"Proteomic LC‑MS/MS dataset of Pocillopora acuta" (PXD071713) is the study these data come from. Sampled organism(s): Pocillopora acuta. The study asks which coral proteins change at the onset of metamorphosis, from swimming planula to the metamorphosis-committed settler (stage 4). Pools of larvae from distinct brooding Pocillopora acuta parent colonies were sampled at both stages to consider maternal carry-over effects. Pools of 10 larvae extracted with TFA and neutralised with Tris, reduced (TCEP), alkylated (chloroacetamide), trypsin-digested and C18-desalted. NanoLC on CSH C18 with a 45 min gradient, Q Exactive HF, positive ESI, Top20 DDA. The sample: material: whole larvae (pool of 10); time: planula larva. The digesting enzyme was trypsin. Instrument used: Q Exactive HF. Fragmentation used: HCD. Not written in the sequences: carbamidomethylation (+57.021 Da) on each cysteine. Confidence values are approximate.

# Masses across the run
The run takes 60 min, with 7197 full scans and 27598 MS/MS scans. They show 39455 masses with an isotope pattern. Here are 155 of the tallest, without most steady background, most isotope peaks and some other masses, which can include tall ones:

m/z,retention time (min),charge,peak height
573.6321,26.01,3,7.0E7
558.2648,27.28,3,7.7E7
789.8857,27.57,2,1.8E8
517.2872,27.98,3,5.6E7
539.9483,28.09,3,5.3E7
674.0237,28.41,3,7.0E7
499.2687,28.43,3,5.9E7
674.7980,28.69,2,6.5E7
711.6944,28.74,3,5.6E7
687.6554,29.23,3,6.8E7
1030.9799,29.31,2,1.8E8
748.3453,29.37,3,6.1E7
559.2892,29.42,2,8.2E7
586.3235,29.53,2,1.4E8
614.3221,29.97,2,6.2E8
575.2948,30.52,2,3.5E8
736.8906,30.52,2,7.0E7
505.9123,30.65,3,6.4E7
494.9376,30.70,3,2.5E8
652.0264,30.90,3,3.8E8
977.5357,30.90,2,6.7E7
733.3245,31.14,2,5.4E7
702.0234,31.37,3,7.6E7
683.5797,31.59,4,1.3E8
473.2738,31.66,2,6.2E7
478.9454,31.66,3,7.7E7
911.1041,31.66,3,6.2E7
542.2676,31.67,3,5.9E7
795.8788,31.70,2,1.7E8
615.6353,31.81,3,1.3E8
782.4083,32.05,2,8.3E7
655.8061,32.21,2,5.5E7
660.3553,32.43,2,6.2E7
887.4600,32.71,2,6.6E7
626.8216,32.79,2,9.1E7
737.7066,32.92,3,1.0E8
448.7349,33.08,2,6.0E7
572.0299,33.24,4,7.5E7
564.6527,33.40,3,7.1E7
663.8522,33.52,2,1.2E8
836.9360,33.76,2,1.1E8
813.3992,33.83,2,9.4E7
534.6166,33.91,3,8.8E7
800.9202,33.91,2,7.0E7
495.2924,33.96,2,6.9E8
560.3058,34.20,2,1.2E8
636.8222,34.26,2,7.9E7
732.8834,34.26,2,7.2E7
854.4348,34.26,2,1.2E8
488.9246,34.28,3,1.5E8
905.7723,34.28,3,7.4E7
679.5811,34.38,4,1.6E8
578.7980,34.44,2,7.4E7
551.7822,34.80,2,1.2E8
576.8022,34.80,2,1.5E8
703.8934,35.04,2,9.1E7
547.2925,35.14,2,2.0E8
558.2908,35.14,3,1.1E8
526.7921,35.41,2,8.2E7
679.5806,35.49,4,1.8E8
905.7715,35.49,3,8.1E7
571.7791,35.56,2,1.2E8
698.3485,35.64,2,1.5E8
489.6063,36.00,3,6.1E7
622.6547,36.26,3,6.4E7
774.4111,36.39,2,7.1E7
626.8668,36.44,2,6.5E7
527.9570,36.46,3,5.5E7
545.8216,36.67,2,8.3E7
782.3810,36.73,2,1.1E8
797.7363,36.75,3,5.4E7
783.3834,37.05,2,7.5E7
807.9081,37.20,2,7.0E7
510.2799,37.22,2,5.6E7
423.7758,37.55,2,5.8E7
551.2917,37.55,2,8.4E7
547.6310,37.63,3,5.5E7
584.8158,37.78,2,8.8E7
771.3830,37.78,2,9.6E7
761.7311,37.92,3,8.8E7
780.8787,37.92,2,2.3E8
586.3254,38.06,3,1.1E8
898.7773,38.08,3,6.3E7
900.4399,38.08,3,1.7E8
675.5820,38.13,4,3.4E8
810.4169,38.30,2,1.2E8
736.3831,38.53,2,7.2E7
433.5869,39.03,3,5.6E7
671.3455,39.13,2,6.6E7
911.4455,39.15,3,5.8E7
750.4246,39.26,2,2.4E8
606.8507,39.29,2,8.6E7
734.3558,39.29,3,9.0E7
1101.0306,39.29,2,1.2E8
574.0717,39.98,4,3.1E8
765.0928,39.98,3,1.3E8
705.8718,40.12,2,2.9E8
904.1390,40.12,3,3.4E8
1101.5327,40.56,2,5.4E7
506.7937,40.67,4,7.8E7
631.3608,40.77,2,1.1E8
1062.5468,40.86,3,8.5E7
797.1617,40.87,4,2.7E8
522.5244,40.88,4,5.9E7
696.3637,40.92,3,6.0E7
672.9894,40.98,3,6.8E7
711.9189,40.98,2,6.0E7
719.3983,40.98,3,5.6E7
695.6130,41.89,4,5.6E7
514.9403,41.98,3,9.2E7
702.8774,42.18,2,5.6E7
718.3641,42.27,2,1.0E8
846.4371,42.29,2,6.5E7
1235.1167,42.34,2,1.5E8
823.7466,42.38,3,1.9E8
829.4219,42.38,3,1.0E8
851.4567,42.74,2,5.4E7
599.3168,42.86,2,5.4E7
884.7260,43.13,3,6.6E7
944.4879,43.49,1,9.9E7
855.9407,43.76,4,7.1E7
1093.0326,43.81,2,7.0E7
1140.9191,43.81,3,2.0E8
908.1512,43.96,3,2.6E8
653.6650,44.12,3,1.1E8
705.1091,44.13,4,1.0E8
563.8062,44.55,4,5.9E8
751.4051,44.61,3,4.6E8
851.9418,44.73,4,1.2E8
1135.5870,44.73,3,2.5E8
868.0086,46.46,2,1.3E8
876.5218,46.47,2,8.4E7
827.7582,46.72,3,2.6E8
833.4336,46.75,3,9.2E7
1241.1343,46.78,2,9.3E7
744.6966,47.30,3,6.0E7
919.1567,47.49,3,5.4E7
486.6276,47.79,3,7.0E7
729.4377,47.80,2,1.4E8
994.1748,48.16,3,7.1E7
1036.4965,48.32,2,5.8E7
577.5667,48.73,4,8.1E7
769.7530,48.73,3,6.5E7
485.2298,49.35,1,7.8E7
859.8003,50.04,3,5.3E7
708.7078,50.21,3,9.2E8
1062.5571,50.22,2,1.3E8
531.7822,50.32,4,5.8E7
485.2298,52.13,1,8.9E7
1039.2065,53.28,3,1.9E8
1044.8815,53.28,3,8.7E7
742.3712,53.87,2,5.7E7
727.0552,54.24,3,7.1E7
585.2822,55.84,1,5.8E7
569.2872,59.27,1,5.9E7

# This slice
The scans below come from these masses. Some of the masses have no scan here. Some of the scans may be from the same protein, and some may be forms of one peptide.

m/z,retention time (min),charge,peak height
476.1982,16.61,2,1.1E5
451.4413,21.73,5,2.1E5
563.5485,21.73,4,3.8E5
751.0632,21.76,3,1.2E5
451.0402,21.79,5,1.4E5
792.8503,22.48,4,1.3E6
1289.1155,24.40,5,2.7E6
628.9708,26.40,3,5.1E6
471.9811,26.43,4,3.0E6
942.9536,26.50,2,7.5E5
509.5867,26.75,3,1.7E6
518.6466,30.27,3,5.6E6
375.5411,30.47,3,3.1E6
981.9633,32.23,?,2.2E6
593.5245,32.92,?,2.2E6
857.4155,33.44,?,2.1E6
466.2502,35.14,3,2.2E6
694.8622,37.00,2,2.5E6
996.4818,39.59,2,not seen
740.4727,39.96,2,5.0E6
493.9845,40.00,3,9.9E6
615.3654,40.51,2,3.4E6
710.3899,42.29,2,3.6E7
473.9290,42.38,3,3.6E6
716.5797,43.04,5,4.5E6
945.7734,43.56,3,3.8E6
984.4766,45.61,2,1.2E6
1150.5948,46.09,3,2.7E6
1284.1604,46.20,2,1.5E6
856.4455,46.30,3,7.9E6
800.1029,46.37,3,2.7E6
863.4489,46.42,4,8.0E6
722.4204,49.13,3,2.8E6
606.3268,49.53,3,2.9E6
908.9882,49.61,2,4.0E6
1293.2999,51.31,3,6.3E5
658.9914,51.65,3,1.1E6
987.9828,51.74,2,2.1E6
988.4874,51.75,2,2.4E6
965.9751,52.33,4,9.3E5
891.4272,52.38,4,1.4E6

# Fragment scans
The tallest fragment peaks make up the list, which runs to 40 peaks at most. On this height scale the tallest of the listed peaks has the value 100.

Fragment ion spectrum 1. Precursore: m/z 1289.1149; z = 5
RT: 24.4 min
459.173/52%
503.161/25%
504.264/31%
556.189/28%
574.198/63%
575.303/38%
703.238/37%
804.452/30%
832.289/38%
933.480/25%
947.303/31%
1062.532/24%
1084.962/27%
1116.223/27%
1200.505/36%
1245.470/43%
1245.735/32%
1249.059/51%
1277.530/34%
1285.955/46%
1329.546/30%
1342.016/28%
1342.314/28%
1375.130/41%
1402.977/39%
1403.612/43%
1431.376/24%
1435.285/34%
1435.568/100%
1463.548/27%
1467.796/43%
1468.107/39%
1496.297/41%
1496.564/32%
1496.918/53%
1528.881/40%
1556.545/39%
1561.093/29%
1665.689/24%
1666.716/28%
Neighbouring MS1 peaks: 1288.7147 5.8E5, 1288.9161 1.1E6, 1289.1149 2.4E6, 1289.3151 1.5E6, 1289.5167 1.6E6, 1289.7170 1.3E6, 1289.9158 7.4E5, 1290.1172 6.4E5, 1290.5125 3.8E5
Possible identities: unknown

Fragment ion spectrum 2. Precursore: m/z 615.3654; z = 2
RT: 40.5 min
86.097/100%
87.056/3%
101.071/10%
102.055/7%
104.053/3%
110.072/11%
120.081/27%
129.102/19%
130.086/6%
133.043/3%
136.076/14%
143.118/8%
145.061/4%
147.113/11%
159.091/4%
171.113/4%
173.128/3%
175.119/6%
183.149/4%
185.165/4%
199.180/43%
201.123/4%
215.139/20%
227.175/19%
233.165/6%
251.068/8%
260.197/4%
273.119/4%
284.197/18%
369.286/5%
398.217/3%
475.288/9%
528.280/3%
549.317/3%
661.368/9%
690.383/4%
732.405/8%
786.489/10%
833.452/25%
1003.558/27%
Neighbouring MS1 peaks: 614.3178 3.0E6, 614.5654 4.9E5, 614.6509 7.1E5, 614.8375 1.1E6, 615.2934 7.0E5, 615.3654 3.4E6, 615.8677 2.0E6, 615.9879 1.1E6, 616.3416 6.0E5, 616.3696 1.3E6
Possible identities:
1) LLGITAWSQLK (0.99)
Source protein: Tumor protein D54 (PMEA_00004346, A0AAU9Y2T9, Pocillopora meandrina)
Fragment ions: 86.10 (L/I immonium) | 199.18 (a2) | 1003.56 (y9) | 833.45 (y7) | 215.14 (IT internal) | 129.10 (y1-H2O) | 227.18 (b2) | 284.20 (b3) | 147.11 (y1) | 101.07 (Q immonium) | 475.29 (y4) | 661.37 (y5) | 143.12 (LG-CO internal) | 732.41 (y6) | 130.09 (y1-NH3) | 171.11 (LG internal) | 260.20 (y2) | 159.09 (W immonium)

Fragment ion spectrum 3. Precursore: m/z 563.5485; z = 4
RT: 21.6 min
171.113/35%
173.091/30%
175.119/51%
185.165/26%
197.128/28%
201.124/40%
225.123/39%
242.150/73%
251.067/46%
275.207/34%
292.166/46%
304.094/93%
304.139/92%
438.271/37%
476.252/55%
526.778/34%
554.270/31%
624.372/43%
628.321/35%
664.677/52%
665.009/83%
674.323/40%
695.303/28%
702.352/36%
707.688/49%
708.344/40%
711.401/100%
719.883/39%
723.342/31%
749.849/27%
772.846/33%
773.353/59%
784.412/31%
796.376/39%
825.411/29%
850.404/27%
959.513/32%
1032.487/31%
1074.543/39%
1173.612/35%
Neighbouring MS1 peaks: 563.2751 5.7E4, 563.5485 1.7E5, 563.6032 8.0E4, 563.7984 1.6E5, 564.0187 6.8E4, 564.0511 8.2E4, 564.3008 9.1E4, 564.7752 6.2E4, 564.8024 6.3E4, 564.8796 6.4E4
Possible identities:
1) LQQTNVEHKVDTFSSVYKK (0.99)
Source protein: 40S ribosomal protein S7 (pdam_00024937, A0A3M6TMR9, Pocillopora damicornis)
Fragment ions: 711.40 (y6) | 242.15 (b2) | 624.37 (y5) | 225.12 (b2-NH3) | 796.38 (b7-NH3) | 719.88 (y12++) | 1074.54 (y9) | 438.27 (y3) | 702.35 (b18+++) | 1173.61 (y10) | 275.21 (y2) | 959.51 (y8) | 784.41 (y13++)

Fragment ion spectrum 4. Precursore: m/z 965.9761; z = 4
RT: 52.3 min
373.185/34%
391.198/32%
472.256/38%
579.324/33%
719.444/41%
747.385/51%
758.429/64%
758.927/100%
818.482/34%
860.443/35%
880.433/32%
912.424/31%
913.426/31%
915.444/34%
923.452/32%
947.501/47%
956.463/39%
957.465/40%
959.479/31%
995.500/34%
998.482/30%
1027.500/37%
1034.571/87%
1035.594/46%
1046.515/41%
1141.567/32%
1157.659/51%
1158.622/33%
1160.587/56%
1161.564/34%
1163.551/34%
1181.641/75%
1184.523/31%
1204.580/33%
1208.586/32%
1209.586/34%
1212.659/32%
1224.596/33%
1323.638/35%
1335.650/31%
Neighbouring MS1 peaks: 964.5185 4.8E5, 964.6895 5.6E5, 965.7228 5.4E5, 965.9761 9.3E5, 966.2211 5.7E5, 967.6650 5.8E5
Possible identities:
1) ALEEELGTALVSQLSSQDQEEVDNLNGEIMALQER isolated at M+2 (0.40)
2) MSVENTYSPPPGLGEEMGPIIGALKEGSAMTRYYSK (0.05)
The evidence is split between these peptides.
Source protein: Structural maintenance of chromosomes protein (pdam_00023373, A0A3M6U847, Pocillopora damicornis), if the peptide is right
Fragment ions for the first candidate: 1160.59 (y10) | 747.39 (y6) | 1046.52 (y9) | 1323.64 (y23++)

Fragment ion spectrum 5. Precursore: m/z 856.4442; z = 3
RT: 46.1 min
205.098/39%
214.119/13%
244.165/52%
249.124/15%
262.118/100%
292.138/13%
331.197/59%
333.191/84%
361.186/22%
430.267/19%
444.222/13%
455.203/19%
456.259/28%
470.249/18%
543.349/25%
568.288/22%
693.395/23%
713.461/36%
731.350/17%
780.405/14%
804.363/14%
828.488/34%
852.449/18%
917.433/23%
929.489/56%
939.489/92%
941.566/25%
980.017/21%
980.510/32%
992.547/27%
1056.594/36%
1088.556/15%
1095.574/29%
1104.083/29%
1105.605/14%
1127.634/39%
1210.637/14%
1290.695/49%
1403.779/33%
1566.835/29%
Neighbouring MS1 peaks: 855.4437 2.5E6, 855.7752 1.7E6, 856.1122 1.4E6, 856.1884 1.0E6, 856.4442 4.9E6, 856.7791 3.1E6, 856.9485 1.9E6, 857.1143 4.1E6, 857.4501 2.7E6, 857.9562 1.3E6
Possible identities:
1) FGGVTFTPGHYLYADLDGIIVSPK (0.99)
Source protein: 4-hydroxy-4-methyl-2-oxoglutarate aldolase (pdam_00020932, A0A3M6TYS9, Pocillopora damicornis)
Fragment ions: 262.12 (b3) | 333.19 (a4) | 331.20 (y3) | 929.49 (y17++) | 244.17 (y2) | 1290.70 (y12) | 1127.63 (y11) | 205.10 (b2) | 1056.59 (y10) | 713.46 (y7) | 828.49 (y8) | 1403.78 (y13) | 1095.57 (y20-NH3++) | 1104.08 (y20++) | 1566.84 (y14) | 543.35 (y5) | 941.57 (y9) | 693.40 (y13-H2O++) | 568.29 (PGHYL internal) | 361.19 (b4) | 980.02 (y18++) | 430.27 (y4) | 455.20 (PGHY internal) | 852.45 (y15++) | 731.35 (PGHYLY internal) | 249.12 (TF internal) | 1210.64 (y23++) | 214.12 (GGV internal) | 292.14 (PGH internal) | 444.22 (b5-H2O)

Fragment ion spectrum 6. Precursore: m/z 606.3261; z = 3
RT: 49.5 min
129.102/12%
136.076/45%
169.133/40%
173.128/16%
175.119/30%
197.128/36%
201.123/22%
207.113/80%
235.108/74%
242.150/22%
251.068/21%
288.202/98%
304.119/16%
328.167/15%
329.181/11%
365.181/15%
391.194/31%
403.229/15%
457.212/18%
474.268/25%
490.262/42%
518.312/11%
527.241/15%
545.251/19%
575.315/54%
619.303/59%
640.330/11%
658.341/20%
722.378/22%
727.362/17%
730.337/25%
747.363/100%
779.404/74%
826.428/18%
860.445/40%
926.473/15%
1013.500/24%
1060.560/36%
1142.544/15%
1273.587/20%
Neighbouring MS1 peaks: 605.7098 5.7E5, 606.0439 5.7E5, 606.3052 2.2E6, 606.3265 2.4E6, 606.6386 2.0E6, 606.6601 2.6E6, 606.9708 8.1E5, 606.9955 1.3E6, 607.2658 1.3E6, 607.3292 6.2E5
Possible identities:
1) LSESQLVSLLQEVSER (0.99)
Source protein: Programmed cell death protein 5 (pdam_00003654, A0A3M6V0U2, Pocillopora damicornis)
Fragment ions: 747.36 (y6) | 619.30 (y5) | 490.26 (y4) | 860.45 (y7) | 1060.56 (y9) | 391.19 (y3) | 175.12 (y1) | 730.34 (y6-NH3) | 201.12 (b2) | 658.34 (b6) | 545.25 (b5) | 826.43 (b8-H2O) | 173.13 (a2) | 365.18 (y6-H2O++) | 527.24 (b5-H2O) | 640.33 (b6-H2O) | 329.18 (SQL internal)
Another precursor seems to contribute: AYLPVMESFGFTADLR, 3+, precursor 606.30. Ions: 235.11 (b2) | 288.20 (y2) | 403.23 (y3) | 474.27 (y4) | 575.32 (y5) | 722.38 (y6) | 779.40 (y7) | 926.47 (y8) | 1013.50 (y9) | 1142.54 (y10) | 1273.59 (y11)

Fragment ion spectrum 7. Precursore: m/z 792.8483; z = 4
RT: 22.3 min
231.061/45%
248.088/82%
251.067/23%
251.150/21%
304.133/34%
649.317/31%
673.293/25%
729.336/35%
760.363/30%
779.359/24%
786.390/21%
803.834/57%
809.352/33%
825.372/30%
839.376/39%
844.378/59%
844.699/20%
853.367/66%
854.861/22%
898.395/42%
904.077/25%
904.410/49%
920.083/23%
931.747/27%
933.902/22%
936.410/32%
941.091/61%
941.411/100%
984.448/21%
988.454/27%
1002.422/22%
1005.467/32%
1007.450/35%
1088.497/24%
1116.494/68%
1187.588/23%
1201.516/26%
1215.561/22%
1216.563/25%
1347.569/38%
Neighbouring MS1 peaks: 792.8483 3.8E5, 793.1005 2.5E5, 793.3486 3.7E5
Possible identities: not identified

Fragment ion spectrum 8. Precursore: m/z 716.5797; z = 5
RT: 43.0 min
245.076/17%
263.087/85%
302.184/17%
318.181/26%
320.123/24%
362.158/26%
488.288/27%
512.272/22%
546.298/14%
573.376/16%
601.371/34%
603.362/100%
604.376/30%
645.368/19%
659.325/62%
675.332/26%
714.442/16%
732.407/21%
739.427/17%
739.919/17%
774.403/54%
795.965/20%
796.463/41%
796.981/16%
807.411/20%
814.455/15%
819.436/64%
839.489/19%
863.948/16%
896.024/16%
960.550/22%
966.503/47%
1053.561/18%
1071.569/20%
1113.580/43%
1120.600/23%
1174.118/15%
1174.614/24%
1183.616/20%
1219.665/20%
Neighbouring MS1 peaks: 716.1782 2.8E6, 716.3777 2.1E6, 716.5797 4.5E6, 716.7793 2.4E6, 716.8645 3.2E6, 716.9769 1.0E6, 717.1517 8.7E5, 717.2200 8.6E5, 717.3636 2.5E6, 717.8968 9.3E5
Possible identities:
1) KKAPEIEPYKPPVISLENEDSVFFSEPFAIR isolated at M+2 (0.75)
2) KKAPEIEPYKPPVISLEN[+0.9840]EDSVFFSEPFAIR isolated at M+1 (0.15)
Either deamidation, or the instrument picked a heavier isotope.
Source protein: Calnexin (pdam_00007231, A0A3M6US49, Pocillopora damicornis)
Fragment ions for the first candidate: 603.36 (y5) | 819.44 (y7) | 966.50 (y8) | 1113.58 (y9) | 796.46 (b7) | 1174.61 (b21-NH3++) | 960.55 (b17++) | 732.41 (y6) | 795.97 (b14++) | 839.49 (b15++) | 739.43 (b13++) | 302.18 (y5++) | 245.08 (ED internal) | 896.02 (b16++) | 1174.12 (b21-H2O++)

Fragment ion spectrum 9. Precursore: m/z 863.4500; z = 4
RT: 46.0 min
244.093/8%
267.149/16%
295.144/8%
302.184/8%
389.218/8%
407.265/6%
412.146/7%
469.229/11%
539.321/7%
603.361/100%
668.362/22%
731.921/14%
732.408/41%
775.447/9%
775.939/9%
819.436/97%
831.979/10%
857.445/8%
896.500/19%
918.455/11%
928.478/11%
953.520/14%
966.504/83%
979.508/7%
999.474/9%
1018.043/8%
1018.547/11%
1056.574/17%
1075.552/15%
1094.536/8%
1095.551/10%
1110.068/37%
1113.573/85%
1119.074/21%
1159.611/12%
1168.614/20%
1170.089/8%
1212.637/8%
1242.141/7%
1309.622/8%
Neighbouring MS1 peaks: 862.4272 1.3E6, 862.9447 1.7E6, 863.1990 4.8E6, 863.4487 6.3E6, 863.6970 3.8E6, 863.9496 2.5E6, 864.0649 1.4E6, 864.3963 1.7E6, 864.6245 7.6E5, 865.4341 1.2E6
Possible identities:
1) KAPEIEPYKPPVISLENEDSVFFSEPFAIR isolated at M+2 (0.99)
Source protein: Calnexin (pdam_00007231, A0A3M6US49, Pocillopora damicornis)
Fragment ions: 603.36 (y5) | 819.44 (y7) | 1113.57 (y9) | 966.50 (y8) | 732.41 (y6) | 1110.07 (b20-H2O++) | 668.36 (b6) | 1119.07 (b20++) | 1168.61 (b21++) | 896.50 (b16++) | 1056.57 (b9) | 267.15 (FF-CO internal) | 1075.55 (b19++) | 731.92 (b13++) | 953.52 (b17++) | 1159.61 (b21-H2O++) | 928.48 (b8) | 1018.55 (b18++ isotope) | 469.23 (PEIE internal) | 831.98 (b15++) | 244.09 (EN internal) | 389.22 (PYK internal) | 302.18 (y5++) | 1018.04 (b18++) | 295.14 (FF internal) | 1212.64 (y10) | 1242.14 (b22++) | 539.32 (b5) | 407.27 (PPVI internal)

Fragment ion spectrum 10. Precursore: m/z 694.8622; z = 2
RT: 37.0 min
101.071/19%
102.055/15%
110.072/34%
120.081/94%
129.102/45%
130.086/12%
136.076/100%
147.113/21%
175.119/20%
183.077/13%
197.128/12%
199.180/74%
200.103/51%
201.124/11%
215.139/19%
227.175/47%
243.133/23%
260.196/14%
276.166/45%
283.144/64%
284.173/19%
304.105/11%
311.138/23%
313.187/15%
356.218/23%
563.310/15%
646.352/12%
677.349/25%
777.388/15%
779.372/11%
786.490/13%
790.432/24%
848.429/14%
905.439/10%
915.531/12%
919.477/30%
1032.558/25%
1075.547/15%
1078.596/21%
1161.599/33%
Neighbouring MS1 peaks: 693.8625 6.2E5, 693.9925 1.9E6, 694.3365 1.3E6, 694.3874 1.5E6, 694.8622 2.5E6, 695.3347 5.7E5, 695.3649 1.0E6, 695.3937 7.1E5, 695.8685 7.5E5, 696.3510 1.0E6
Possible identities:
1) YFYEYILLHK (0.90)
Source protein: Uncharacterized protein (PMEA_00019196, A0AAU9X8E0, Pocillopora meandrina)
Fragment ions: 136.08 (Y immonium) | 120.08 (F immonium) | 283.14 (a2) | 129.10 (y1-H2O) | 110.07 (H immonium) | 311.14 (b2) | 147.11 (y1) | 1078.60 (y8) | 284.17 (y2) | 102.06 (E immonium) | 786.49 (y6) | 130.09 (y1-NH3) | 915.53 (y7)

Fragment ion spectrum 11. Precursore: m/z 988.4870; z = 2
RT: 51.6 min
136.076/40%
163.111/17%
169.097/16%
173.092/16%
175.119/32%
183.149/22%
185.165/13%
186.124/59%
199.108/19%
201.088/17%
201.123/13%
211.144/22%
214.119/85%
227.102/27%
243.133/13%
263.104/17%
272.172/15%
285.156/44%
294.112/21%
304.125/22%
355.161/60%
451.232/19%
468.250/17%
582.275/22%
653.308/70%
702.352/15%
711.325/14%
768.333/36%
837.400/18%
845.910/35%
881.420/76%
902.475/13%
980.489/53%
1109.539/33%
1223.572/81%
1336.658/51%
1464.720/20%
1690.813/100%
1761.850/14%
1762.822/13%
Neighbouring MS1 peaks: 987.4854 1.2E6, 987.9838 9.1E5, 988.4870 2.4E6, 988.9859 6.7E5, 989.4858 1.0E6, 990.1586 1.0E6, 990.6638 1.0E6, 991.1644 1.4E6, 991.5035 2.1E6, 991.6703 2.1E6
Possible identities:
1) NVAPEQLNEVLDAMFER isolated at M+1 (0.99)
Source protein: cAMP-dependent protein kinase type II regulatory subunit (pdam_00018522, A0A3M6TBR5, Pocillopora damicornis)
Fragment ions: 1690.81 (y14) | 214.12 (b2) | 1223.57 (y10) | 881.42 (y7) | 653.31 (y5) | 355.16 (PEQ internal) | 186.12 (a2) | 980.49 (y8) | 1336.66 (y11) | 285.16 (b3) | 768.33 (y6) | 845.91 (y14++) | 1109.54 (y9) | 175.12 (y1) | 227.10 (PE internal) | 582.28 (y4) | 1464.72 (y12) | 199.11 (PE-CO internal) | 451.23 (y3) | 837.40 (y14-NH3++) | 169.10 (AP internal) | 1761.85 (y15)

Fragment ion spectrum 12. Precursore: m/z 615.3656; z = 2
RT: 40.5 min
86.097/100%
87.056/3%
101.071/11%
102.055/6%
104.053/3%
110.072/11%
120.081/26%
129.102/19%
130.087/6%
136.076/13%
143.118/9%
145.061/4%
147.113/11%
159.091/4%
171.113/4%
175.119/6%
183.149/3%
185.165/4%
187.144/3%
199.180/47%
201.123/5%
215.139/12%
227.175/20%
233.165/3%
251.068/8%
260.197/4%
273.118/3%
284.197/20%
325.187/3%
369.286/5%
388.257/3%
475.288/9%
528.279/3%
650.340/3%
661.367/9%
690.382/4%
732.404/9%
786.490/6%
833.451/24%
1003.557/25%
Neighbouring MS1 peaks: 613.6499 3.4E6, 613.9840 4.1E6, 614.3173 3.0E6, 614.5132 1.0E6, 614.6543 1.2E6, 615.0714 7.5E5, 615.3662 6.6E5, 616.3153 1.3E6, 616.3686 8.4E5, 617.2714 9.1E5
The same precursor as scan 2 and at about the same time. Recurring here: scan 2's b3, y1, y2, y4, y5, y6, y7 and y9.
Possible identities:
1) LLGITAWSQLK (0.99)
Source protein: Tumor protein D54 (PMEA_00004346, A0AAU9Y2T9, Pocillopora meandrina)
Fragment ions: 86.10 (L/I immonium) | 199.18 (a2) | 1003.56 (y9) | 833.45 (y7) | 284.20 (b3) | 227.18 (b2) | 129.10 (y1-H2O) | 215.14 (IT internal) | 101.07 (Q immonium) | 147.11 (y1) | 732.40 (y6) | 661.37 (y5) | 475.29 (y4) | 143.12 (LG-CO internal) | 130.09 (y1-NH3) | 171.11 (LG internal) | 159.09 (W immonium) | 260.20 (y2) | 388.26 (y3) | 187.14 (IT-CO internal)

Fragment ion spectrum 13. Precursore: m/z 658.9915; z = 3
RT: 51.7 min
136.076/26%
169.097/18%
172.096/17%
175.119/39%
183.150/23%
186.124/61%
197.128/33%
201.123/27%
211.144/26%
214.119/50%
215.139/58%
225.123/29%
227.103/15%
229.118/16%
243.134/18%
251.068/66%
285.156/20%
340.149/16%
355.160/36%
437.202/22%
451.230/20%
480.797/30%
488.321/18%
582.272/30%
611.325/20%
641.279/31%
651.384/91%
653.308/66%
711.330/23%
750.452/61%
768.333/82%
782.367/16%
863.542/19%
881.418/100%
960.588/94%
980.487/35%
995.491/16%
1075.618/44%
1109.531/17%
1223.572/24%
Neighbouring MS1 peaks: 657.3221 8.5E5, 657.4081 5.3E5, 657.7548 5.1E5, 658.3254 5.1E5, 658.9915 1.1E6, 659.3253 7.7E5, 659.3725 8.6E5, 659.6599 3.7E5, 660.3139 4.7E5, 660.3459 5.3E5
Possible identities:
1) NVAPEQLNEVLDAMFER (0.99)
Source protein: cAMP-dependent protein kinase type II regulatory subunit (pdam_00018522, A0A3M6TBR5, Pocillopora damicornis)
Fragment ions: 881.42 (y7) | 768.33 (y6) | 653.31 (y5) | 186.12 (a2) | 214.12 (b2) | 175.12 (y1) | 355.16 (PEQ internal) | 980.49 (y8) | 582.27 (y4) | 1223.57 (y10) | 711.33 (PEQLNE internal) | 285.16 (b3) | 451.23 (y3) | 1109.53 (y9)

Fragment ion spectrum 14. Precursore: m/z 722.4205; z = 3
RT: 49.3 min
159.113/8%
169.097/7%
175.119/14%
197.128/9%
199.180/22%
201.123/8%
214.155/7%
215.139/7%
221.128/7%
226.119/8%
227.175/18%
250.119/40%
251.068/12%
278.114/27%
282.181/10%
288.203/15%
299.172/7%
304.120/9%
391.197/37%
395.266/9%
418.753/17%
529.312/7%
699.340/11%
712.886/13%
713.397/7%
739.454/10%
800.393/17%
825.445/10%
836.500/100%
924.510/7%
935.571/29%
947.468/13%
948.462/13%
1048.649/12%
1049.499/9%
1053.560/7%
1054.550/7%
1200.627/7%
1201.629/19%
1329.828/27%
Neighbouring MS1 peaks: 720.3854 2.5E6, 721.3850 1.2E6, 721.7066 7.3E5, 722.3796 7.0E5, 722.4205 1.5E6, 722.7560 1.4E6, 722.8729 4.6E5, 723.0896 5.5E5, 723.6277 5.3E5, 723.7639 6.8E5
Possible identities:
1) NYLIANFPALIVPPLPEKR (0.99)
Source protein: PX domain-containing protein (PMEA_00012650, A0AAU9WUE2, Pocillopora meandrina)
Fragment ions: 836.50 (y7) | 250.12 (a2) | 391.20 (b3) | 935.57 (y8) | 278.11 (b2) | 1329.83 (y12) | 199.18 (LI-CO internal) | 227.18 (LI internal) | 418.75 (y7++) | 175.12 (y1) | 1048.65 (y9) | 739.45 (y6) | 282.18 (PAL internal) | 197.13 (VP internal) | 395.27 (PALI internal) | 169.10 (PA internal) | 529.31 (y4) | 299.17 (IAN internal)

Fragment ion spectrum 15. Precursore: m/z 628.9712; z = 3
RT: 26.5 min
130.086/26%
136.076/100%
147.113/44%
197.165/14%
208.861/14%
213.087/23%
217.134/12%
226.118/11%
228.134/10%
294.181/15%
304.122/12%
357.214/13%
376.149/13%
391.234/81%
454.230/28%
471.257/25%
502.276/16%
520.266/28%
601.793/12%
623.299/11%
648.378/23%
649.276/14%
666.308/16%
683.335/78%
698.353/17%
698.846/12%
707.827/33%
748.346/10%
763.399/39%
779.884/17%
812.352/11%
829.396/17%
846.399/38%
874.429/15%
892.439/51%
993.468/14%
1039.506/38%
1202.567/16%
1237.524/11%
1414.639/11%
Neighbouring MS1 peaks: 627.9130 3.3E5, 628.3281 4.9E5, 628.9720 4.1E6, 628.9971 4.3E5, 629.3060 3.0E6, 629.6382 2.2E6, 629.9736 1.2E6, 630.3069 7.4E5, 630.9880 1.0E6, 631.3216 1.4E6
Possible identities:
1) KIDNPDYFEDKEPFK (0.99)
Source protein: Calnexin (pdam_00007231, A0A3M6US49, Pocillopora damicornis)
Fragment ions: 136.08 (Y immonium) | 391.23 (y3) | 683.34 (b6) | 892.44 (y7) | 147.11 (y1) | 763.40 (y6) | 846.40 (b7) | 1039.51 (y8) | 707.83 (y11++) | 454.23 (b4-NH3) | 130.09 (y1-NH3) | 471.26 (b4) | 648.38 (y5) | 213.09 (PD internal) | 1202.57 (y9) | 666.31 (b6-NH3) | 294.18 (y2) | 874.43 (y7-H2O) | 993.47 (b8) | 357.21 (b3) | 376.15 (PDY internal) | 601.79 (y9++) | 1414.64 (y11) | 1237.52 (b10) | 623.30 (prec-NH3+++)

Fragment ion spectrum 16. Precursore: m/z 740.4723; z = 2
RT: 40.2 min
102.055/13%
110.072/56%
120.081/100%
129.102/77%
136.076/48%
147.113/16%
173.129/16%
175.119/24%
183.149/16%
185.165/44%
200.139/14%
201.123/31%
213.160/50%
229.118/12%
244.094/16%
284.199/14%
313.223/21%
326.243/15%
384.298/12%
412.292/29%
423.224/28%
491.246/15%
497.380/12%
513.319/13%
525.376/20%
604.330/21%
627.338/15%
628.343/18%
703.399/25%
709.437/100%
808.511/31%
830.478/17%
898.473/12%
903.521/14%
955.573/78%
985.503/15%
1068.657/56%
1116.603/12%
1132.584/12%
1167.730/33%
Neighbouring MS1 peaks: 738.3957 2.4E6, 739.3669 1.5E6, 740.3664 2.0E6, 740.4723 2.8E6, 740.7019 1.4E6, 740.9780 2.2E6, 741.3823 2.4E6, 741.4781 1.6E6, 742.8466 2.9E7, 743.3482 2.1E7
Possible identities:
1) KAIVIFVPVPQIR (0.99)
Source protein: 40S ribosomal protein S7 (pdam_00024937, A0A3M6TMR9, Pocillopora damicornis)
Fragment ions: 120.08 (F immonium) | 709.44 (y6) | 955.57 (y8) | 1068.66 (y9) | 213.16 (IV internal) | 185.17 (IV-CO internal) | 1167.73 (y10) | 808.51 (y7) | 412.29 (b4) | 175.12 (y1) | 313.22 (b3) | 525.38 (b5) | 326.24 (IVI internal) | 284.20 (AIV internal) | 200.14 (b2) | 513.32 (y4) | 497.38 (a5) | 384.30 (a4)

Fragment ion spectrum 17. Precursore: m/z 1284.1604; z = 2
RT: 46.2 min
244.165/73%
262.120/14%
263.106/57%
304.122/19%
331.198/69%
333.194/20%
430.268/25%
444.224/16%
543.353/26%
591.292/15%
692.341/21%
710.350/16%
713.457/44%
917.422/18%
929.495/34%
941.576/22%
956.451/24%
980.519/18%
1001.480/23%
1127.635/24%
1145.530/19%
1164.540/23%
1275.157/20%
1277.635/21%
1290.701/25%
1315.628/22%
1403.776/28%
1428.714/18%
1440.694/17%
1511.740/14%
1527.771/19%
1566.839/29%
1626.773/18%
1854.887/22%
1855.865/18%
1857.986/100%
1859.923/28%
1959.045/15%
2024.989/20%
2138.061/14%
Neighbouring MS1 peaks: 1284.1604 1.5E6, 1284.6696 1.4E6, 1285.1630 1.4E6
The same neutral mass as scan 5, in a different charge state and at about the same time. The peaks in common include scan 5's y5, y7, y9, y11, y12, y13, y14 and y17++.
Possible identities:
1) FGGVTFTPGHYLYADLDGIIVSPK (0.99)
Source protein: 4-hydroxy-4-methyl-2-oxoglutarate aldolase (pdam_00020932, A0A3M6TYS9, Pocillopora damicornis)
Fragment ions: 1857.99 (y17) | 244.17 (y2) | 331.20 (y3) | 713.46 (y7) | 929.50 (y17++) | 1566.84 (y14) | 1403.78 (y13) | 543.35 (y5) | 1290.70 (y12) | 430.27 (y4) | 1127.64 (y11) | 956.45 (b18++) | 1001.48 (b10) | 1164.54 (b11) | 1854.89 (b17) | 941.58 (y9) | 1277.64 (b12) | 692.34 (b7-H2O) | 1275.16 (prec-H2O++) | 2024.99 (b19) | 1626.77 (b15) | 1440.69 (b13) | 710.35 (b7) | 444.22 (b5-H2O) | 1959.05 (y18) | 591.29 (b6-H2O) | 1511.74 (b14) | 2138.06 (b20) | 262.12 (b3)

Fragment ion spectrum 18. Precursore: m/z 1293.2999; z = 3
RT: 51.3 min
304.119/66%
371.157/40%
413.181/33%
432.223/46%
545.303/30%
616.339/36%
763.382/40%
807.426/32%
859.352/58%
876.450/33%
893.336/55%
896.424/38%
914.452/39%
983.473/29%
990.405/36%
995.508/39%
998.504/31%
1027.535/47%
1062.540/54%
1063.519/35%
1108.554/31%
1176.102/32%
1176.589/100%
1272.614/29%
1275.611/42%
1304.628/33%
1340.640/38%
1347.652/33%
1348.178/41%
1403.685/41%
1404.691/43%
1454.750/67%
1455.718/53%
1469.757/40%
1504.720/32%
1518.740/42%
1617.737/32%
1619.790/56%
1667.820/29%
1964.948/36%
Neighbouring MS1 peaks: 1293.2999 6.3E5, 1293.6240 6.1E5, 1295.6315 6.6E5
Possible identities:
1) ALEEELGTALVSQLSSQDQEEVDNLNGEIM[+15.9949]ALQER isolated at M+3 (0.85)
Source protein: Structural maintenance of chromosomes protein (pdam_00023373, A0A3M6U847, Pocillopora damicornis)
Fragment ions: 1176.59 (y10) | 1454.75 (b14) | 1062.54 (y9) | 1027.54 (b10) | 432.22 (y3) | 1404.69 (y12 isotope) | 1518.74 (y13) | 1403.69 (y12) | 763.38 (y6) | 914.45 (b9) | 896.42 (b9-H2O) | 616.34 (y5) | 876.45 (y7) | 545.30 (y4) | 1272.61 (y11-NH3)

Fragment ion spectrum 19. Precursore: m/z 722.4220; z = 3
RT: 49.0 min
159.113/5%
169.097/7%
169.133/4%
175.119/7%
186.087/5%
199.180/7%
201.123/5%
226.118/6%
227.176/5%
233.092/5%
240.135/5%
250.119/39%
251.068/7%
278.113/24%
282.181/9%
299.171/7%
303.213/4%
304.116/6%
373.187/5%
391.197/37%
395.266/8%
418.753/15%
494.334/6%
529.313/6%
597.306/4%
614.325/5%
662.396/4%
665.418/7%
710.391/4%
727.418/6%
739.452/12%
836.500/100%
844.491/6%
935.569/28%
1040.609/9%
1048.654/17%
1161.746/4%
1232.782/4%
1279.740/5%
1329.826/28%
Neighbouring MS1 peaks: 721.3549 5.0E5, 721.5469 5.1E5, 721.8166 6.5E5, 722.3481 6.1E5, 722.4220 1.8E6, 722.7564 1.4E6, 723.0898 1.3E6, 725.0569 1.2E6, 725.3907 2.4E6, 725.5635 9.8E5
Same precursor as scan 14 and at about the same time. Shared peaks include scan 14's y1, y4, y6, y7, y7++, y8, y9 and y12.
Possible identities:
1) NYLIANFPALIVPPLPEKR (0.99)
Source protein: PX domain-containing protein (PMEA_00012650, A0AAU9WUE2, Pocillopora meandrina)
Fragment ions: 836.50 (y7) | 250.12 (a2) | 391.20 (b3) | 935.57 (y8) | 1329.83 (y12) | 278.11 (b2) | 1048.65 (y9) | 418.75 (y7++) | 739.45 (y6) | 282.18 (PAL internal) | 395.27 (PALI internal) | 199.18 (LI-CO internal) | 299.17 (IAN internal) | 665.42 (y12++) | 175.12 (y1) | 169.10 (PA internal) | 529.31 (y4) | 494.33 (PALIV internal) | 227.18 (LI internal) | 373.19 (b3-H2O) | 186.09 (AN internal) | 303.21 (y2) | 1161.75 (y10) | 1232.78 (y11)

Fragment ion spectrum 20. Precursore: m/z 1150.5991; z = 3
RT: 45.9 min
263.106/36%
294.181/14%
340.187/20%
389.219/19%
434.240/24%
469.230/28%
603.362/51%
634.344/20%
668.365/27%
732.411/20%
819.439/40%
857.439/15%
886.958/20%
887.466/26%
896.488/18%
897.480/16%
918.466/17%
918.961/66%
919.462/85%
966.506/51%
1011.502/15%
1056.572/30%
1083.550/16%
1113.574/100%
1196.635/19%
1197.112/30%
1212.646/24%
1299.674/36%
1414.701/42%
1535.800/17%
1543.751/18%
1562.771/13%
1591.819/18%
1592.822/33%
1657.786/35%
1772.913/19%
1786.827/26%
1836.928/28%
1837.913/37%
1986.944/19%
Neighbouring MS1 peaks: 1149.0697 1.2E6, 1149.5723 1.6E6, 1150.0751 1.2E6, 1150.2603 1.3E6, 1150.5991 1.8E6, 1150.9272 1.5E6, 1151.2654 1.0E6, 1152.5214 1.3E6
Possible identities:
1) KAPEIEPYKPPVISLENEDSVFFSEPFAIR isolated at M+1 (0.90)
Source protein: Calnexin (pdam_00007231, A0A3M6US49, Pocillopora damicornis)
Fragment ions: 1113.57 (y9) | 603.36 (y5) | 966.51 (y8) | 1414.70 (y12) | 819.44 (y7) | 1299.67 (y11) | 1657.79 (y14) | 1197.11 (y21++) | 1056.57 (b9) | 469.23 (PEIE internal) | 668.37 (b6) | 1786.83 (y15) | 1212.65 (y10) | 340.19 (PEI internal) | 732.41 (y6) | 389.22 (PYK internal) | 1986.94 (y17) | 1543.75 (y13) | 294.18 (PPV internal)

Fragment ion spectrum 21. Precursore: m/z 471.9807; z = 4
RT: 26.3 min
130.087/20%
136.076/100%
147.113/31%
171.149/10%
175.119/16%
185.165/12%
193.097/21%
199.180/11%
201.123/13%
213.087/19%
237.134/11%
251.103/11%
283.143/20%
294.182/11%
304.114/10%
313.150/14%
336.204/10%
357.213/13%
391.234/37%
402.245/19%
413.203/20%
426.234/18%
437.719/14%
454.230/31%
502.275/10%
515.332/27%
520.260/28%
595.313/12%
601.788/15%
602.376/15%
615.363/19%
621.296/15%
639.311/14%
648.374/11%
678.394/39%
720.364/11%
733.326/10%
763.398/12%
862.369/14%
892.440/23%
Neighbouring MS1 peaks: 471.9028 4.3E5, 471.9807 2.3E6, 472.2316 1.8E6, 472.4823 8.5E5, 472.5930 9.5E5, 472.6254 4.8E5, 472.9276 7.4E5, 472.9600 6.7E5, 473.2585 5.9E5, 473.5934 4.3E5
The same neutral mass as scan 15, in a different charge state and at about the same time. Shared peaks include scan 15's b3, y1, y2, y3, y5, y6, y7 and y9++.
Possible identities:
1) KIDNPDYFEDKEPFK (0.99)
Source protein: Calnexin (pdam_00007231, A0A3M6US49, Pocillopora damicornis)
Fragment ions: 136.08 (Y immonium) | 391.23 (y3) | 454.23 (b4-NH3) | 147.11 (y1) | 520.26 (y8++) | 892.44 (y7) | 130.09 (y1-NH3) | 213.09 (PD internal) | 601.79 (y9++) | 437.72 (y7-H2O++) | 357.21 (b3) | 763.40 (y6) | 648.37 (y5) | 294.18 (y2)
Another precursor seems to contribute: VHVSESVYLQVR, 3+, precursor 472.59. Ions: 175.12 (y1) | 237.13 (b2) | 336.20 (b3) | 402.25 (y3) | 515.33 (y4) | 639.31 (b6) | 678.39 (y5)

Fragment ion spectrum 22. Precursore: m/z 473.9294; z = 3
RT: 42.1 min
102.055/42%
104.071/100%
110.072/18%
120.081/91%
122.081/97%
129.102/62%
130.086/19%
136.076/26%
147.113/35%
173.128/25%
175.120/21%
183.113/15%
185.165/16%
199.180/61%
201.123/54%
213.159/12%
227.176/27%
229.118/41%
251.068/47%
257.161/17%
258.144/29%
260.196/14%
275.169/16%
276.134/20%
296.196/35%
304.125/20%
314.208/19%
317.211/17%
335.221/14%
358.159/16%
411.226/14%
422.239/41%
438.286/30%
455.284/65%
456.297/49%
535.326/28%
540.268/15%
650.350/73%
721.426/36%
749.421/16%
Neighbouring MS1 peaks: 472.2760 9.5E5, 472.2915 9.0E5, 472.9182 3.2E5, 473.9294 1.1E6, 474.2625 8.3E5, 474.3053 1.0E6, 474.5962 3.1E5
Possible identities:
1) ISIVEEVDLFQK (0.99)
Source protein: Uncharacterized protein (PMEA_00019196, A0AAU9X8E0, Pocillopora meandrina)
Fragment ions: 120.08 (F immonium) | 650.35 (y5) | 129.10 (y1-H2O) | 201.12 (b2) | 102.06 (E immonium) | 422.24 (y3) | 147.11 (y1) | 296.20 (b3-H2O) | 258.14 (y2-NH3) | 535.33 (y4) | 173.13 (a2) | 130.09 (y1-NH3) | 314.21 (b3) | 257.16 (y2-H2O) | 275.17 (y2) | 358.16 (VEE internal) | 749.42 (y6) | 183.11 (b2-H2O)

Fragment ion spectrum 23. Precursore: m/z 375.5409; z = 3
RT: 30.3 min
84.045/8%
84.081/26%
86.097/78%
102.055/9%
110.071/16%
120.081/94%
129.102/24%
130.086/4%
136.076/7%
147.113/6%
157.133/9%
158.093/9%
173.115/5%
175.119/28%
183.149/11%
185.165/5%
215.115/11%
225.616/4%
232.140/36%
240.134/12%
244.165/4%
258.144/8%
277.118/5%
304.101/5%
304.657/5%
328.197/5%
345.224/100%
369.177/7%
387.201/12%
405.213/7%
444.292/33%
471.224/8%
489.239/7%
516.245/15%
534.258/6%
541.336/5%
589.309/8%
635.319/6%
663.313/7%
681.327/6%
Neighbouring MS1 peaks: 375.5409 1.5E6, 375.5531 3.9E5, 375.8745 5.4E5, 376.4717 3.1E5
Possible identities:
1) EKEFFVLGR (0.99)
Source protein: Uncharacterized protein (PMEA_00019196, A0AAU9X8E0, Pocillopora meandrina)
Fragment ions: 345.22 (y3) | 120.08 (F immonium) | 86.10 (L/I immonium) | 232.14 (y2) | 444.29 (y4) | 175.12 (y1) | 84.08 (K-NH3 immonium) | 516.25 (b4-H2O) | 387.20 (KEF-H2O internal) | 240.13 (b2-H2O) | 215.12 (y2-NH3) | 102.06 (a1) | 158.09 (y1-NH3) | 84.05 (E-H2O immonium) | 258.14 (b2) | 663.31 (b5-H2O) | 405.21 (KEF internal) | 369.18 (b3-H2O) | 534.26 (b4) | 681.33 (b5) | 173.12 (y3++) | 328.20 (y3-NH3) | 277.12 (EF internal)

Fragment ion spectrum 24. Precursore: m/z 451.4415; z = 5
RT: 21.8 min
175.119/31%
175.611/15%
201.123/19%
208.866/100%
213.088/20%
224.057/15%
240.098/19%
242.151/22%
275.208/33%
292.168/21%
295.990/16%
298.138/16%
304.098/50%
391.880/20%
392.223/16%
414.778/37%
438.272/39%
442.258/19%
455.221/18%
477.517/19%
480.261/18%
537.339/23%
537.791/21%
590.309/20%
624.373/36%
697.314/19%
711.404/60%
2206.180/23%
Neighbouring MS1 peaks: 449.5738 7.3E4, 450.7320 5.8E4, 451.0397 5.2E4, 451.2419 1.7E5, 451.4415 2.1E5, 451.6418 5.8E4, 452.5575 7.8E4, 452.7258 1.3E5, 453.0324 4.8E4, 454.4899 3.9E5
Possible identities:
1) LQQTNVEHKVDTFSSVYKK isolated at M+2 (0.85)
Source protein: 40S ribosomal protein S7 (pdam_00024937, A0A3M6TMR9, Pocillopora damicornis)
Fragment ions: 711.40 (y6) | 438.27 (y3) | 624.37 (y5) | 275.21 (y2) | 537.34 (y4) | 242.15 (b2) | 391.88 (y10+++) | 480.26 (y8++)

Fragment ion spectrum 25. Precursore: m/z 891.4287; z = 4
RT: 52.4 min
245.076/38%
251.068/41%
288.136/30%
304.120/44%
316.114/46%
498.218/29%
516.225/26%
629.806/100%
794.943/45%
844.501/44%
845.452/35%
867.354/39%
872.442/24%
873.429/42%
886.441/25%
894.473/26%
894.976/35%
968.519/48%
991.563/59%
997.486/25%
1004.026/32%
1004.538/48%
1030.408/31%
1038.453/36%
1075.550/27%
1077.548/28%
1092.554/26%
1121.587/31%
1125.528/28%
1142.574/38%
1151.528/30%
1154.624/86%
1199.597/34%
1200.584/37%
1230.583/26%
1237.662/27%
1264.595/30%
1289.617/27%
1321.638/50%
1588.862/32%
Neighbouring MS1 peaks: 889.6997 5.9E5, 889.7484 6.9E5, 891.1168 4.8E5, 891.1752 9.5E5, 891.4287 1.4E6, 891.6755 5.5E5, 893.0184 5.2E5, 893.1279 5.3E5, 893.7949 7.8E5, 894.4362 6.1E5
Possible identities:
1) FSASVDEALNEDEM[+15.9949]AFAEPLKEYLHFSDVLK isolated at M+2 (0.85)
2) FSASVDEALN[+0.9840]EDEM[+15.9949]AFAEPLKEYLHFSDVLK isolated at M+1 (0.05)
Either deamidation, or the instrument picked a heavier isotope.
Source protein: PX domain-containing protein (PMEA_00012650, A0AAU9WUE2, Pocillopora meandrina)
Fragment ions for the first candidate: 968.52 (y16++) | 316.11 (DEA internal) | 794.94 (y13++) | 845.45 (y7) | 894.98 (y15++) | 1199.60 (y20++) | 1004.03 (y17++) | 1588.86 (y13) | 1121.59 (y9) | 288.14 (b3-H2O) | 1077.55 (y18++)

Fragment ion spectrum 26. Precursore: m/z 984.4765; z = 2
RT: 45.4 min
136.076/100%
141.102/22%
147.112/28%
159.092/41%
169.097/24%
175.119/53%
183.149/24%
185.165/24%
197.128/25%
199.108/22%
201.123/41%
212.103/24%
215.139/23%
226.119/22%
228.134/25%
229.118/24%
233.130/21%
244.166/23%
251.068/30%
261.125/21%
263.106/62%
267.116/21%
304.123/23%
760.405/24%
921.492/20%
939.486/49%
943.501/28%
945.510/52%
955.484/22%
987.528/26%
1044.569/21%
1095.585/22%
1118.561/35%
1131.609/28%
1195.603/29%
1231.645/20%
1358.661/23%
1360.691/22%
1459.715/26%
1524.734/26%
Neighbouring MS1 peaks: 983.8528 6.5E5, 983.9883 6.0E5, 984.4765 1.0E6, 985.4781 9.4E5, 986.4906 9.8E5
Possible identities:
1) EVTDYEIMNLADALQSR (0.90)
Source protein: cAMP-dependent protein kinase type II regulatory subunit (pdam_00018522, A0A3M6TBR5, Pocillopora damicornis)
Fragment ions: 136.08 (Y immonium) | 175.12 (y1) | 201.12 (a2) | 1118.56 (y10) | 987.53 (y9) | 229.12 (b2) | 760.41 (y7) | 1360.69 (y12) | 1231.65 (y11)

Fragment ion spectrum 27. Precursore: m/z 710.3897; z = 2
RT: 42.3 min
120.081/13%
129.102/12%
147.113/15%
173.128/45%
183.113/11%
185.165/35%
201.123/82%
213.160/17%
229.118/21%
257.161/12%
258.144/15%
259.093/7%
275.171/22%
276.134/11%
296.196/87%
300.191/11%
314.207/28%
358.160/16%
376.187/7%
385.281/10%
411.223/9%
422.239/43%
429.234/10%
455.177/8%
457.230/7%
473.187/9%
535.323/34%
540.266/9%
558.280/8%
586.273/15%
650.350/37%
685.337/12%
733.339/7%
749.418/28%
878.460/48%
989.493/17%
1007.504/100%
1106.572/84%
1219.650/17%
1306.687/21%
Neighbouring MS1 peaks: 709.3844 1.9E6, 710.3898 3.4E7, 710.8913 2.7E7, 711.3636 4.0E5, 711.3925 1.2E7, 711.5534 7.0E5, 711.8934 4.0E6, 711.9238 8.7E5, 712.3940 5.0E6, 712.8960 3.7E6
Same neutral mass as scan 22, at another charge and at about the same time. The peaks in common include scan 22's b2, b3, y1, y2, y3, y4, y5 and y6.
Possible identities:
1) ISIVEEVDLFQK (0.99)
Source protein: Uncharacterized protein (PMEA_00019196, A0AAU9X8E0, Pocillopora meandrina)
Fragment ions: 1007.50 (y8) | 296.20 (b3-H2O) | 1106.57 (y9) | 201.12 (b2) | 878.46 (y7) | 173.13 (a2) | 422.24 (y3) | 650.35 (y5) | 185.17 (IV-CO internal) | 535.32 (y4) | 749.42 (y6) | 314.21 (b3) | 275.17 (y2) | 1306.69 (y11) | 229.12 (VE internal) | 1219.65 (y10) | 989.49 (y8-H2O) | 213.16 (IV internal) | 358.16 (VEE internal) | 147.11 (y1) | 258.14 (y2-NH3) | 120.08 (F immonium) | 257.16 (y2-H2O) | 129.10 (y1-H2O) | 300.19 (SIV internal) | 183.11 (b2-H2O) | 276.13 (FQ internal) | 429.23 (SIVE internal) | 473.19 (EEVD internal) | 457.23 (VEEV internal) | 376.19 (DLF internal) | 259.09 (EE internal)

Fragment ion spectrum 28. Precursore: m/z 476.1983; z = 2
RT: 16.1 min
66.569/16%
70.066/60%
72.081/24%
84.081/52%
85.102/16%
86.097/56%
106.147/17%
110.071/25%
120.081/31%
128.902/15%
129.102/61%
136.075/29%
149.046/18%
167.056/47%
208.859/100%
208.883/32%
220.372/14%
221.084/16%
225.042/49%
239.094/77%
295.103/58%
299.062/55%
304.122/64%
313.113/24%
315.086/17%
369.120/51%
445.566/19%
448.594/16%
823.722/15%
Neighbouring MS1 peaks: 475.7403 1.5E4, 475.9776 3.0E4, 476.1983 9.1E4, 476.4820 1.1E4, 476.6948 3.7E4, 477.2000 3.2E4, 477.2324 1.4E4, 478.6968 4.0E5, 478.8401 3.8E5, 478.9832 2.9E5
Possible identities:
1) KCEDEDR (0.60)
Source protein: G-protein coupled receptors family 2 profile 2 domain-containing protein (pdam_00003360, A0A3M6T9T6, Pocillopora damicornis), if the peptide is right
Fragment ions: 84.08 (K-NH3 immonium)

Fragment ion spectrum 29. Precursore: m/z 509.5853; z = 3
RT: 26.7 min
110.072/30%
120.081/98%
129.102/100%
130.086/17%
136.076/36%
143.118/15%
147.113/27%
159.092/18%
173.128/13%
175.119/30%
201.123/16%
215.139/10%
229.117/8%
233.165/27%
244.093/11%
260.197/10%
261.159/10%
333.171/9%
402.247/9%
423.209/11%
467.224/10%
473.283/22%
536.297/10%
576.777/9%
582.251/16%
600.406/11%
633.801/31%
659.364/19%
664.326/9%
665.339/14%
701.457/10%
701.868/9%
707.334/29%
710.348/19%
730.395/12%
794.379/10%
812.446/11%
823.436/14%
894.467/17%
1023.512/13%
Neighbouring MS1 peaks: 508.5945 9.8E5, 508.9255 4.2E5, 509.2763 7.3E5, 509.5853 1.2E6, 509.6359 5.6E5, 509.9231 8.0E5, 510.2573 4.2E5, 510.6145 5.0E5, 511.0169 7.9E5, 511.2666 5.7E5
Possible identities:
1) IFNEEALKDYER (0.99)
Source protein: PX domain-containing protein (PMEA_00012650, A0AAU9WUE2, Pocillopora meandrina)
Fragment ions: 120.08 (F immonium) | 136.08 (Y immonium) | 633.80 (y10++) | 175.12 (y1) | 707.33 (y11++) | 233.17 (a2) | 710.35 (y5) | 894.47 (y7) | 582.25 (y4) | 823.44 (y6) | 1023.51 (y8) | 244.09 (NE internal) | 467.22 (y3) | 261.16 (b2) | 576.78 (y9++)

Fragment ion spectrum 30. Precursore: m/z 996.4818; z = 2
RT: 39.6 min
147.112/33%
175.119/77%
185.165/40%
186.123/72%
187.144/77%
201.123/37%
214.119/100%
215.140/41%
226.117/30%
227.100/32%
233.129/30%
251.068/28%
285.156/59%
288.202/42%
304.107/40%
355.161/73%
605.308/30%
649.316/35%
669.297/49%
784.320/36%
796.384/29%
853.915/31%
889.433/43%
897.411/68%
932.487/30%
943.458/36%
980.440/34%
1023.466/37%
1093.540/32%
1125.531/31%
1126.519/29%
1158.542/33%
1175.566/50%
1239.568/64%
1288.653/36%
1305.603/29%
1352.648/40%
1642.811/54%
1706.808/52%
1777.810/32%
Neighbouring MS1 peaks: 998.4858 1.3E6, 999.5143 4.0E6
Possible identities:
1) NVAPEQLNEVLDAM[+15.9949]FER isolated at M+1 (0.99)
Source protein: cAMP-dependent protein kinase type II regulatory subunit (pdam_00018522, A0A3M6TBR5, Pocillopora damicornis)
Fragment ions: 214.12 (b2) | 175.12 (y1) | 355.16 (PEQ internal) | 186.12 (a2) | 897.41 (y7) | 1239.57 (y10) | 285.16 (b3) | 1642.81 (y14-CH4SO) | 1706.81 (y14) | 1175.57 (y10-CH4SO) | 669.30 (y5) | 889.43 (y15++) | 1352.65 (y11) | 1288.65 (y11-CH4SO) | 784.32 (y6) | 1777.81 (y15) | 227.10 (PE internal) | 853.92 (y14++) | 1125.53 (y9) | 932.49 (y8-CH4SO) | 605.31 (y5-CH4SO) | 796.38 (y13-H2O++)

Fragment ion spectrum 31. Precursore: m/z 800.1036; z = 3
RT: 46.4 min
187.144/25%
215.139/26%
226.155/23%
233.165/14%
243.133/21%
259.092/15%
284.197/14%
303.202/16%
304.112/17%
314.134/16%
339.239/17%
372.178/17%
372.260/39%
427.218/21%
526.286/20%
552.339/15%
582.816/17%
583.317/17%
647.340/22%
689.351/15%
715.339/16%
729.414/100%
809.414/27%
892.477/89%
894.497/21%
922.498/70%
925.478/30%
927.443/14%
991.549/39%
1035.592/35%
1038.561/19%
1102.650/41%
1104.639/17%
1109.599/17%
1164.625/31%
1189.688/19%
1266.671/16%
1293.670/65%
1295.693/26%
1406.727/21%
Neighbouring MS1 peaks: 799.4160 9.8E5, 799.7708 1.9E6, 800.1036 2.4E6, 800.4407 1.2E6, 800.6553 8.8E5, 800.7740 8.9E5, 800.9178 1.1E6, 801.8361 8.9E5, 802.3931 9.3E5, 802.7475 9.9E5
Possible identities:
1) TLTAVHDAILEELVYPSEIVGK isolated at M+1 (0.90)
Source protein: 40S ribosomal protein S7 (pdam_00024937, A0A3M6TMR9, Pocillopora damicornis)
Fragment ions: 729.41 (y7) | 892.48 (y8) | 922.50 (b9) | 1293.67 (b12) | 991.55 (y9) | 1035.59 (b10) | 1164.63 (b11) | 809.41 (b8) | 215.14 (b2) | 187.14 (a2) | 647.34 (b12++) | 427.22 (PSEI internal) | 243.13 (LE internal) | 526.29 (PSEIV internal) | 372.18 (LEE internal) | 583.32 (b11++ isotope) | 582.82 (b11++) | 1104.64 (y10) | 314.13 (PSE internal) | 303.20 (y3) | 259.09 (EE internal)

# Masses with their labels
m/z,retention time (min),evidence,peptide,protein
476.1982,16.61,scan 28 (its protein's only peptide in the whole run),KCEDEDR (uncertain),"G-protein coupled receptors family 2 profile 2 domain-containing protein (A0A3M6T9T6), if the peptide is right (rests on one peptide)"
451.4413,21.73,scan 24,LQQTNVEHKVDTFSSVYKK isolated at M+2,40S ribosomal protein S7 (A0A3M6TMR9)
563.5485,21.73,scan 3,LQQTNVEHKVDTFSSVYKK,40S ribosomal protein S7 (A0A3M6TMR9)
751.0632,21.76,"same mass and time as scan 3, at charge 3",LQQTNVEHKVDTFSSVYKK,40S ribosomal protein S7 (A0A3M6TMR9)
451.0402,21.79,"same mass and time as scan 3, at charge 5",LQQTNVEHKVDTFSSVYKK,40S ribosomal protein S7 (A0A3M6TMR9)
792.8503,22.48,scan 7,unknown,-
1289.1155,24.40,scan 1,unknown,-
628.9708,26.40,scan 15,KIDNPDYFEDKEPFK,Calnexin (A0A3M6US49)
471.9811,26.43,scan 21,KIDNPDYFEDKEPFK,Calnexin (A0A3M6US49)
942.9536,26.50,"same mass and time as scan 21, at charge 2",KIDNPDYFEDKEPFK,Calnexin (A0A3M6US49)
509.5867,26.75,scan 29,IFNEEALKDYER,PX domain-containing protein (A0AAU9WUE2)
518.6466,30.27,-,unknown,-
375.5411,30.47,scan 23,EKEFFVLGR,Uncharacterized protein (A0AAU9X8E0)
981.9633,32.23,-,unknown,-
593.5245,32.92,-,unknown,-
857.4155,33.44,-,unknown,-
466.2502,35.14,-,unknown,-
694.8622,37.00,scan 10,YFYEYILLHK,Uncharacterized protein (A0AAU9X8E0)
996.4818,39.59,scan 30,NVAPEQLNEVLDAM[+15.9949]FER isolated at M+1,cAMP-dependent protein kinase type II regulatory subunit (A0A3M6TBR5)
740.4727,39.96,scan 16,KAIVIFVPVPQIR,40S ribosomal protein S7 (A0A3M6TMR9)
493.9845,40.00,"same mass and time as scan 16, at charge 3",KAIVIFVPVPQIR,40S ribosomal protein S7 (A0A3M6TMR9)
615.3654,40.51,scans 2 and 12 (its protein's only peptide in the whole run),LLGITAWSQLK,Tumor protein D54 (A0AAU9Y2T9) (rests on one peptide)
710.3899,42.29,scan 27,ISIVEEVDLFQK,Uncharacterized protein (A0AAU9X8E0)
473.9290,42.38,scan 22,ISIVEEVDLFQK,Uncharacterized protein (A0AAU9X8E0)
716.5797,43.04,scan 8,KKAPEIEPYKPPVISLENEDSVFFSEPFAIR isolated at M+2 (uncertain),Calnexin (A0A3M6US49)
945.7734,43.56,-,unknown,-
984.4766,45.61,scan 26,EVTDYEIMNLADALQSR,cAMP-dependent protein kinase type II regulatory subunit (A0A3M6TBR5)
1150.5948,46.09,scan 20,KAPEIEPYKPPVISLENEDSVFFSEPFAIR isolated at M+1,Calnexin (A0A3M6US49)
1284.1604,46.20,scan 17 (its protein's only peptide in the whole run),FGGVTFTPGHYLYADLDGIIVSPK,4-hydroxy-4-methyl-2-oxoglutarate aldolase (A0A3M6TYS9) (rests on one peptide)
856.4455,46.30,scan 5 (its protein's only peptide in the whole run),FGGVTFTPGHYLYADLDGIIVSPK,4-hydroxy-4-methyl-2-oxoglutarate aldolase (A0A3M6TYS9) (rests on one peptide)
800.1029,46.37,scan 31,TLTAVHDAILEELVYPSEIVGK isolated at M+1,40S ribosomal protein S7 (A0A3M6TMR9)
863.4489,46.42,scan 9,KAPEIEPYKPPVISLENEDSVFFSEPFAIR isolated at M+2,Calnexin (A0A3M6US49)
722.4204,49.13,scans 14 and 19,NYLIANFPALIVPPLPEKR,PX domain-containing protein (A0AAU9WUE2)
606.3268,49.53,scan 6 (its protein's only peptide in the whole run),LSESQLVSLLQEVSER,Programmed cell death protein 5 (A0A3M6V0U2) (rests on one peptide)
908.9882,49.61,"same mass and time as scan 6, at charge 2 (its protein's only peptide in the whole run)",LSESQLVSLLQEVSER,Programmed cell death protein 5 (A0A3M6V0U2) (rests on one peptide)
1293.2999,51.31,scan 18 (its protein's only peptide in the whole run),ALEEELGTALVSQLSSQDQEEVDNLNGEIM[+15.9949]ALQER isolated at M+3,Structural maintenance of chromosomes protein (A0A3M6U847) (rests on one peptide)
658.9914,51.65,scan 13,NVAPEQLNEVLDAMFER,cAMP-dependent protein kinase type II regulatory subunit (A0A3M6TBR5)
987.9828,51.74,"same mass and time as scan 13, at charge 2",NVAPEQLNEVLDAMFER,cAMP-dependent protein kinase type II regulatory subunit (A0A3M6TBR5)
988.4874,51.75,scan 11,NVAPEQLNEVLDAMFER isolated at M+1,cAMP-dependent protein kinase type II regulatory subunit (A0A3M6TBR5)
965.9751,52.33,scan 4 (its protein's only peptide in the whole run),ALEEELGTALVSQLSSQDQEEVDNLNGEIMALQER isolated at M+2 (only a guess),"Structural maintenance of chromosomes protein (A0A3M6U847), if the peptide is right (rests on one peptide)"
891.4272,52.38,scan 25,FSASVDEALNEDEM[+15.9949]AFAEPLKEYLHFSDVLK isolated at M+2,PX domain-containing protein (A0AAU9WUE2)

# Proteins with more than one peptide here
- Scans 3, 16, 24 and 31: 3 peptides of 40S ribosomal protein S7 (pdam_00024937, A0A3M6TMR9, Pocillopora damicornis). These scans cover residues 57-69, 114-135 and 154-172 of its 186 residues.
- Scans 8, 9, 15, 20 and 21: 3 peptides of Calnexin (pdam_00007231, A0A3M6US49, Pocillopora damicornis). These scans cover residues 31-61 and 308-322 of its 493 residues.
- Scans 10, 22, 23 and 27: 3 peptides of Uncharacterized protein (PMEA_00019196, A0AAU9X8E0, Pocillopora meandrina). These scans cover residues 38-46, 56-67 and 71-80 of its 194 residues.
- Scans 11, 13, 26 and 30: 2 peptides of cAMP-dependent protein kinase type II regulatory subunit (pdam_00018522, A0A3M6TBR5, Pocillopora damicornis). These scans cover residues 191-207 and 313-329 of its 444 residues.
- Scans 14, 19, 25 and 29: 3 peptides of PX domain-containing protein (PMEA_00012650, A0AAU9WUE2, Pocillopora meandrina). These scans cover residues 79-97, 248-278 and 365-376 of its 417 residues.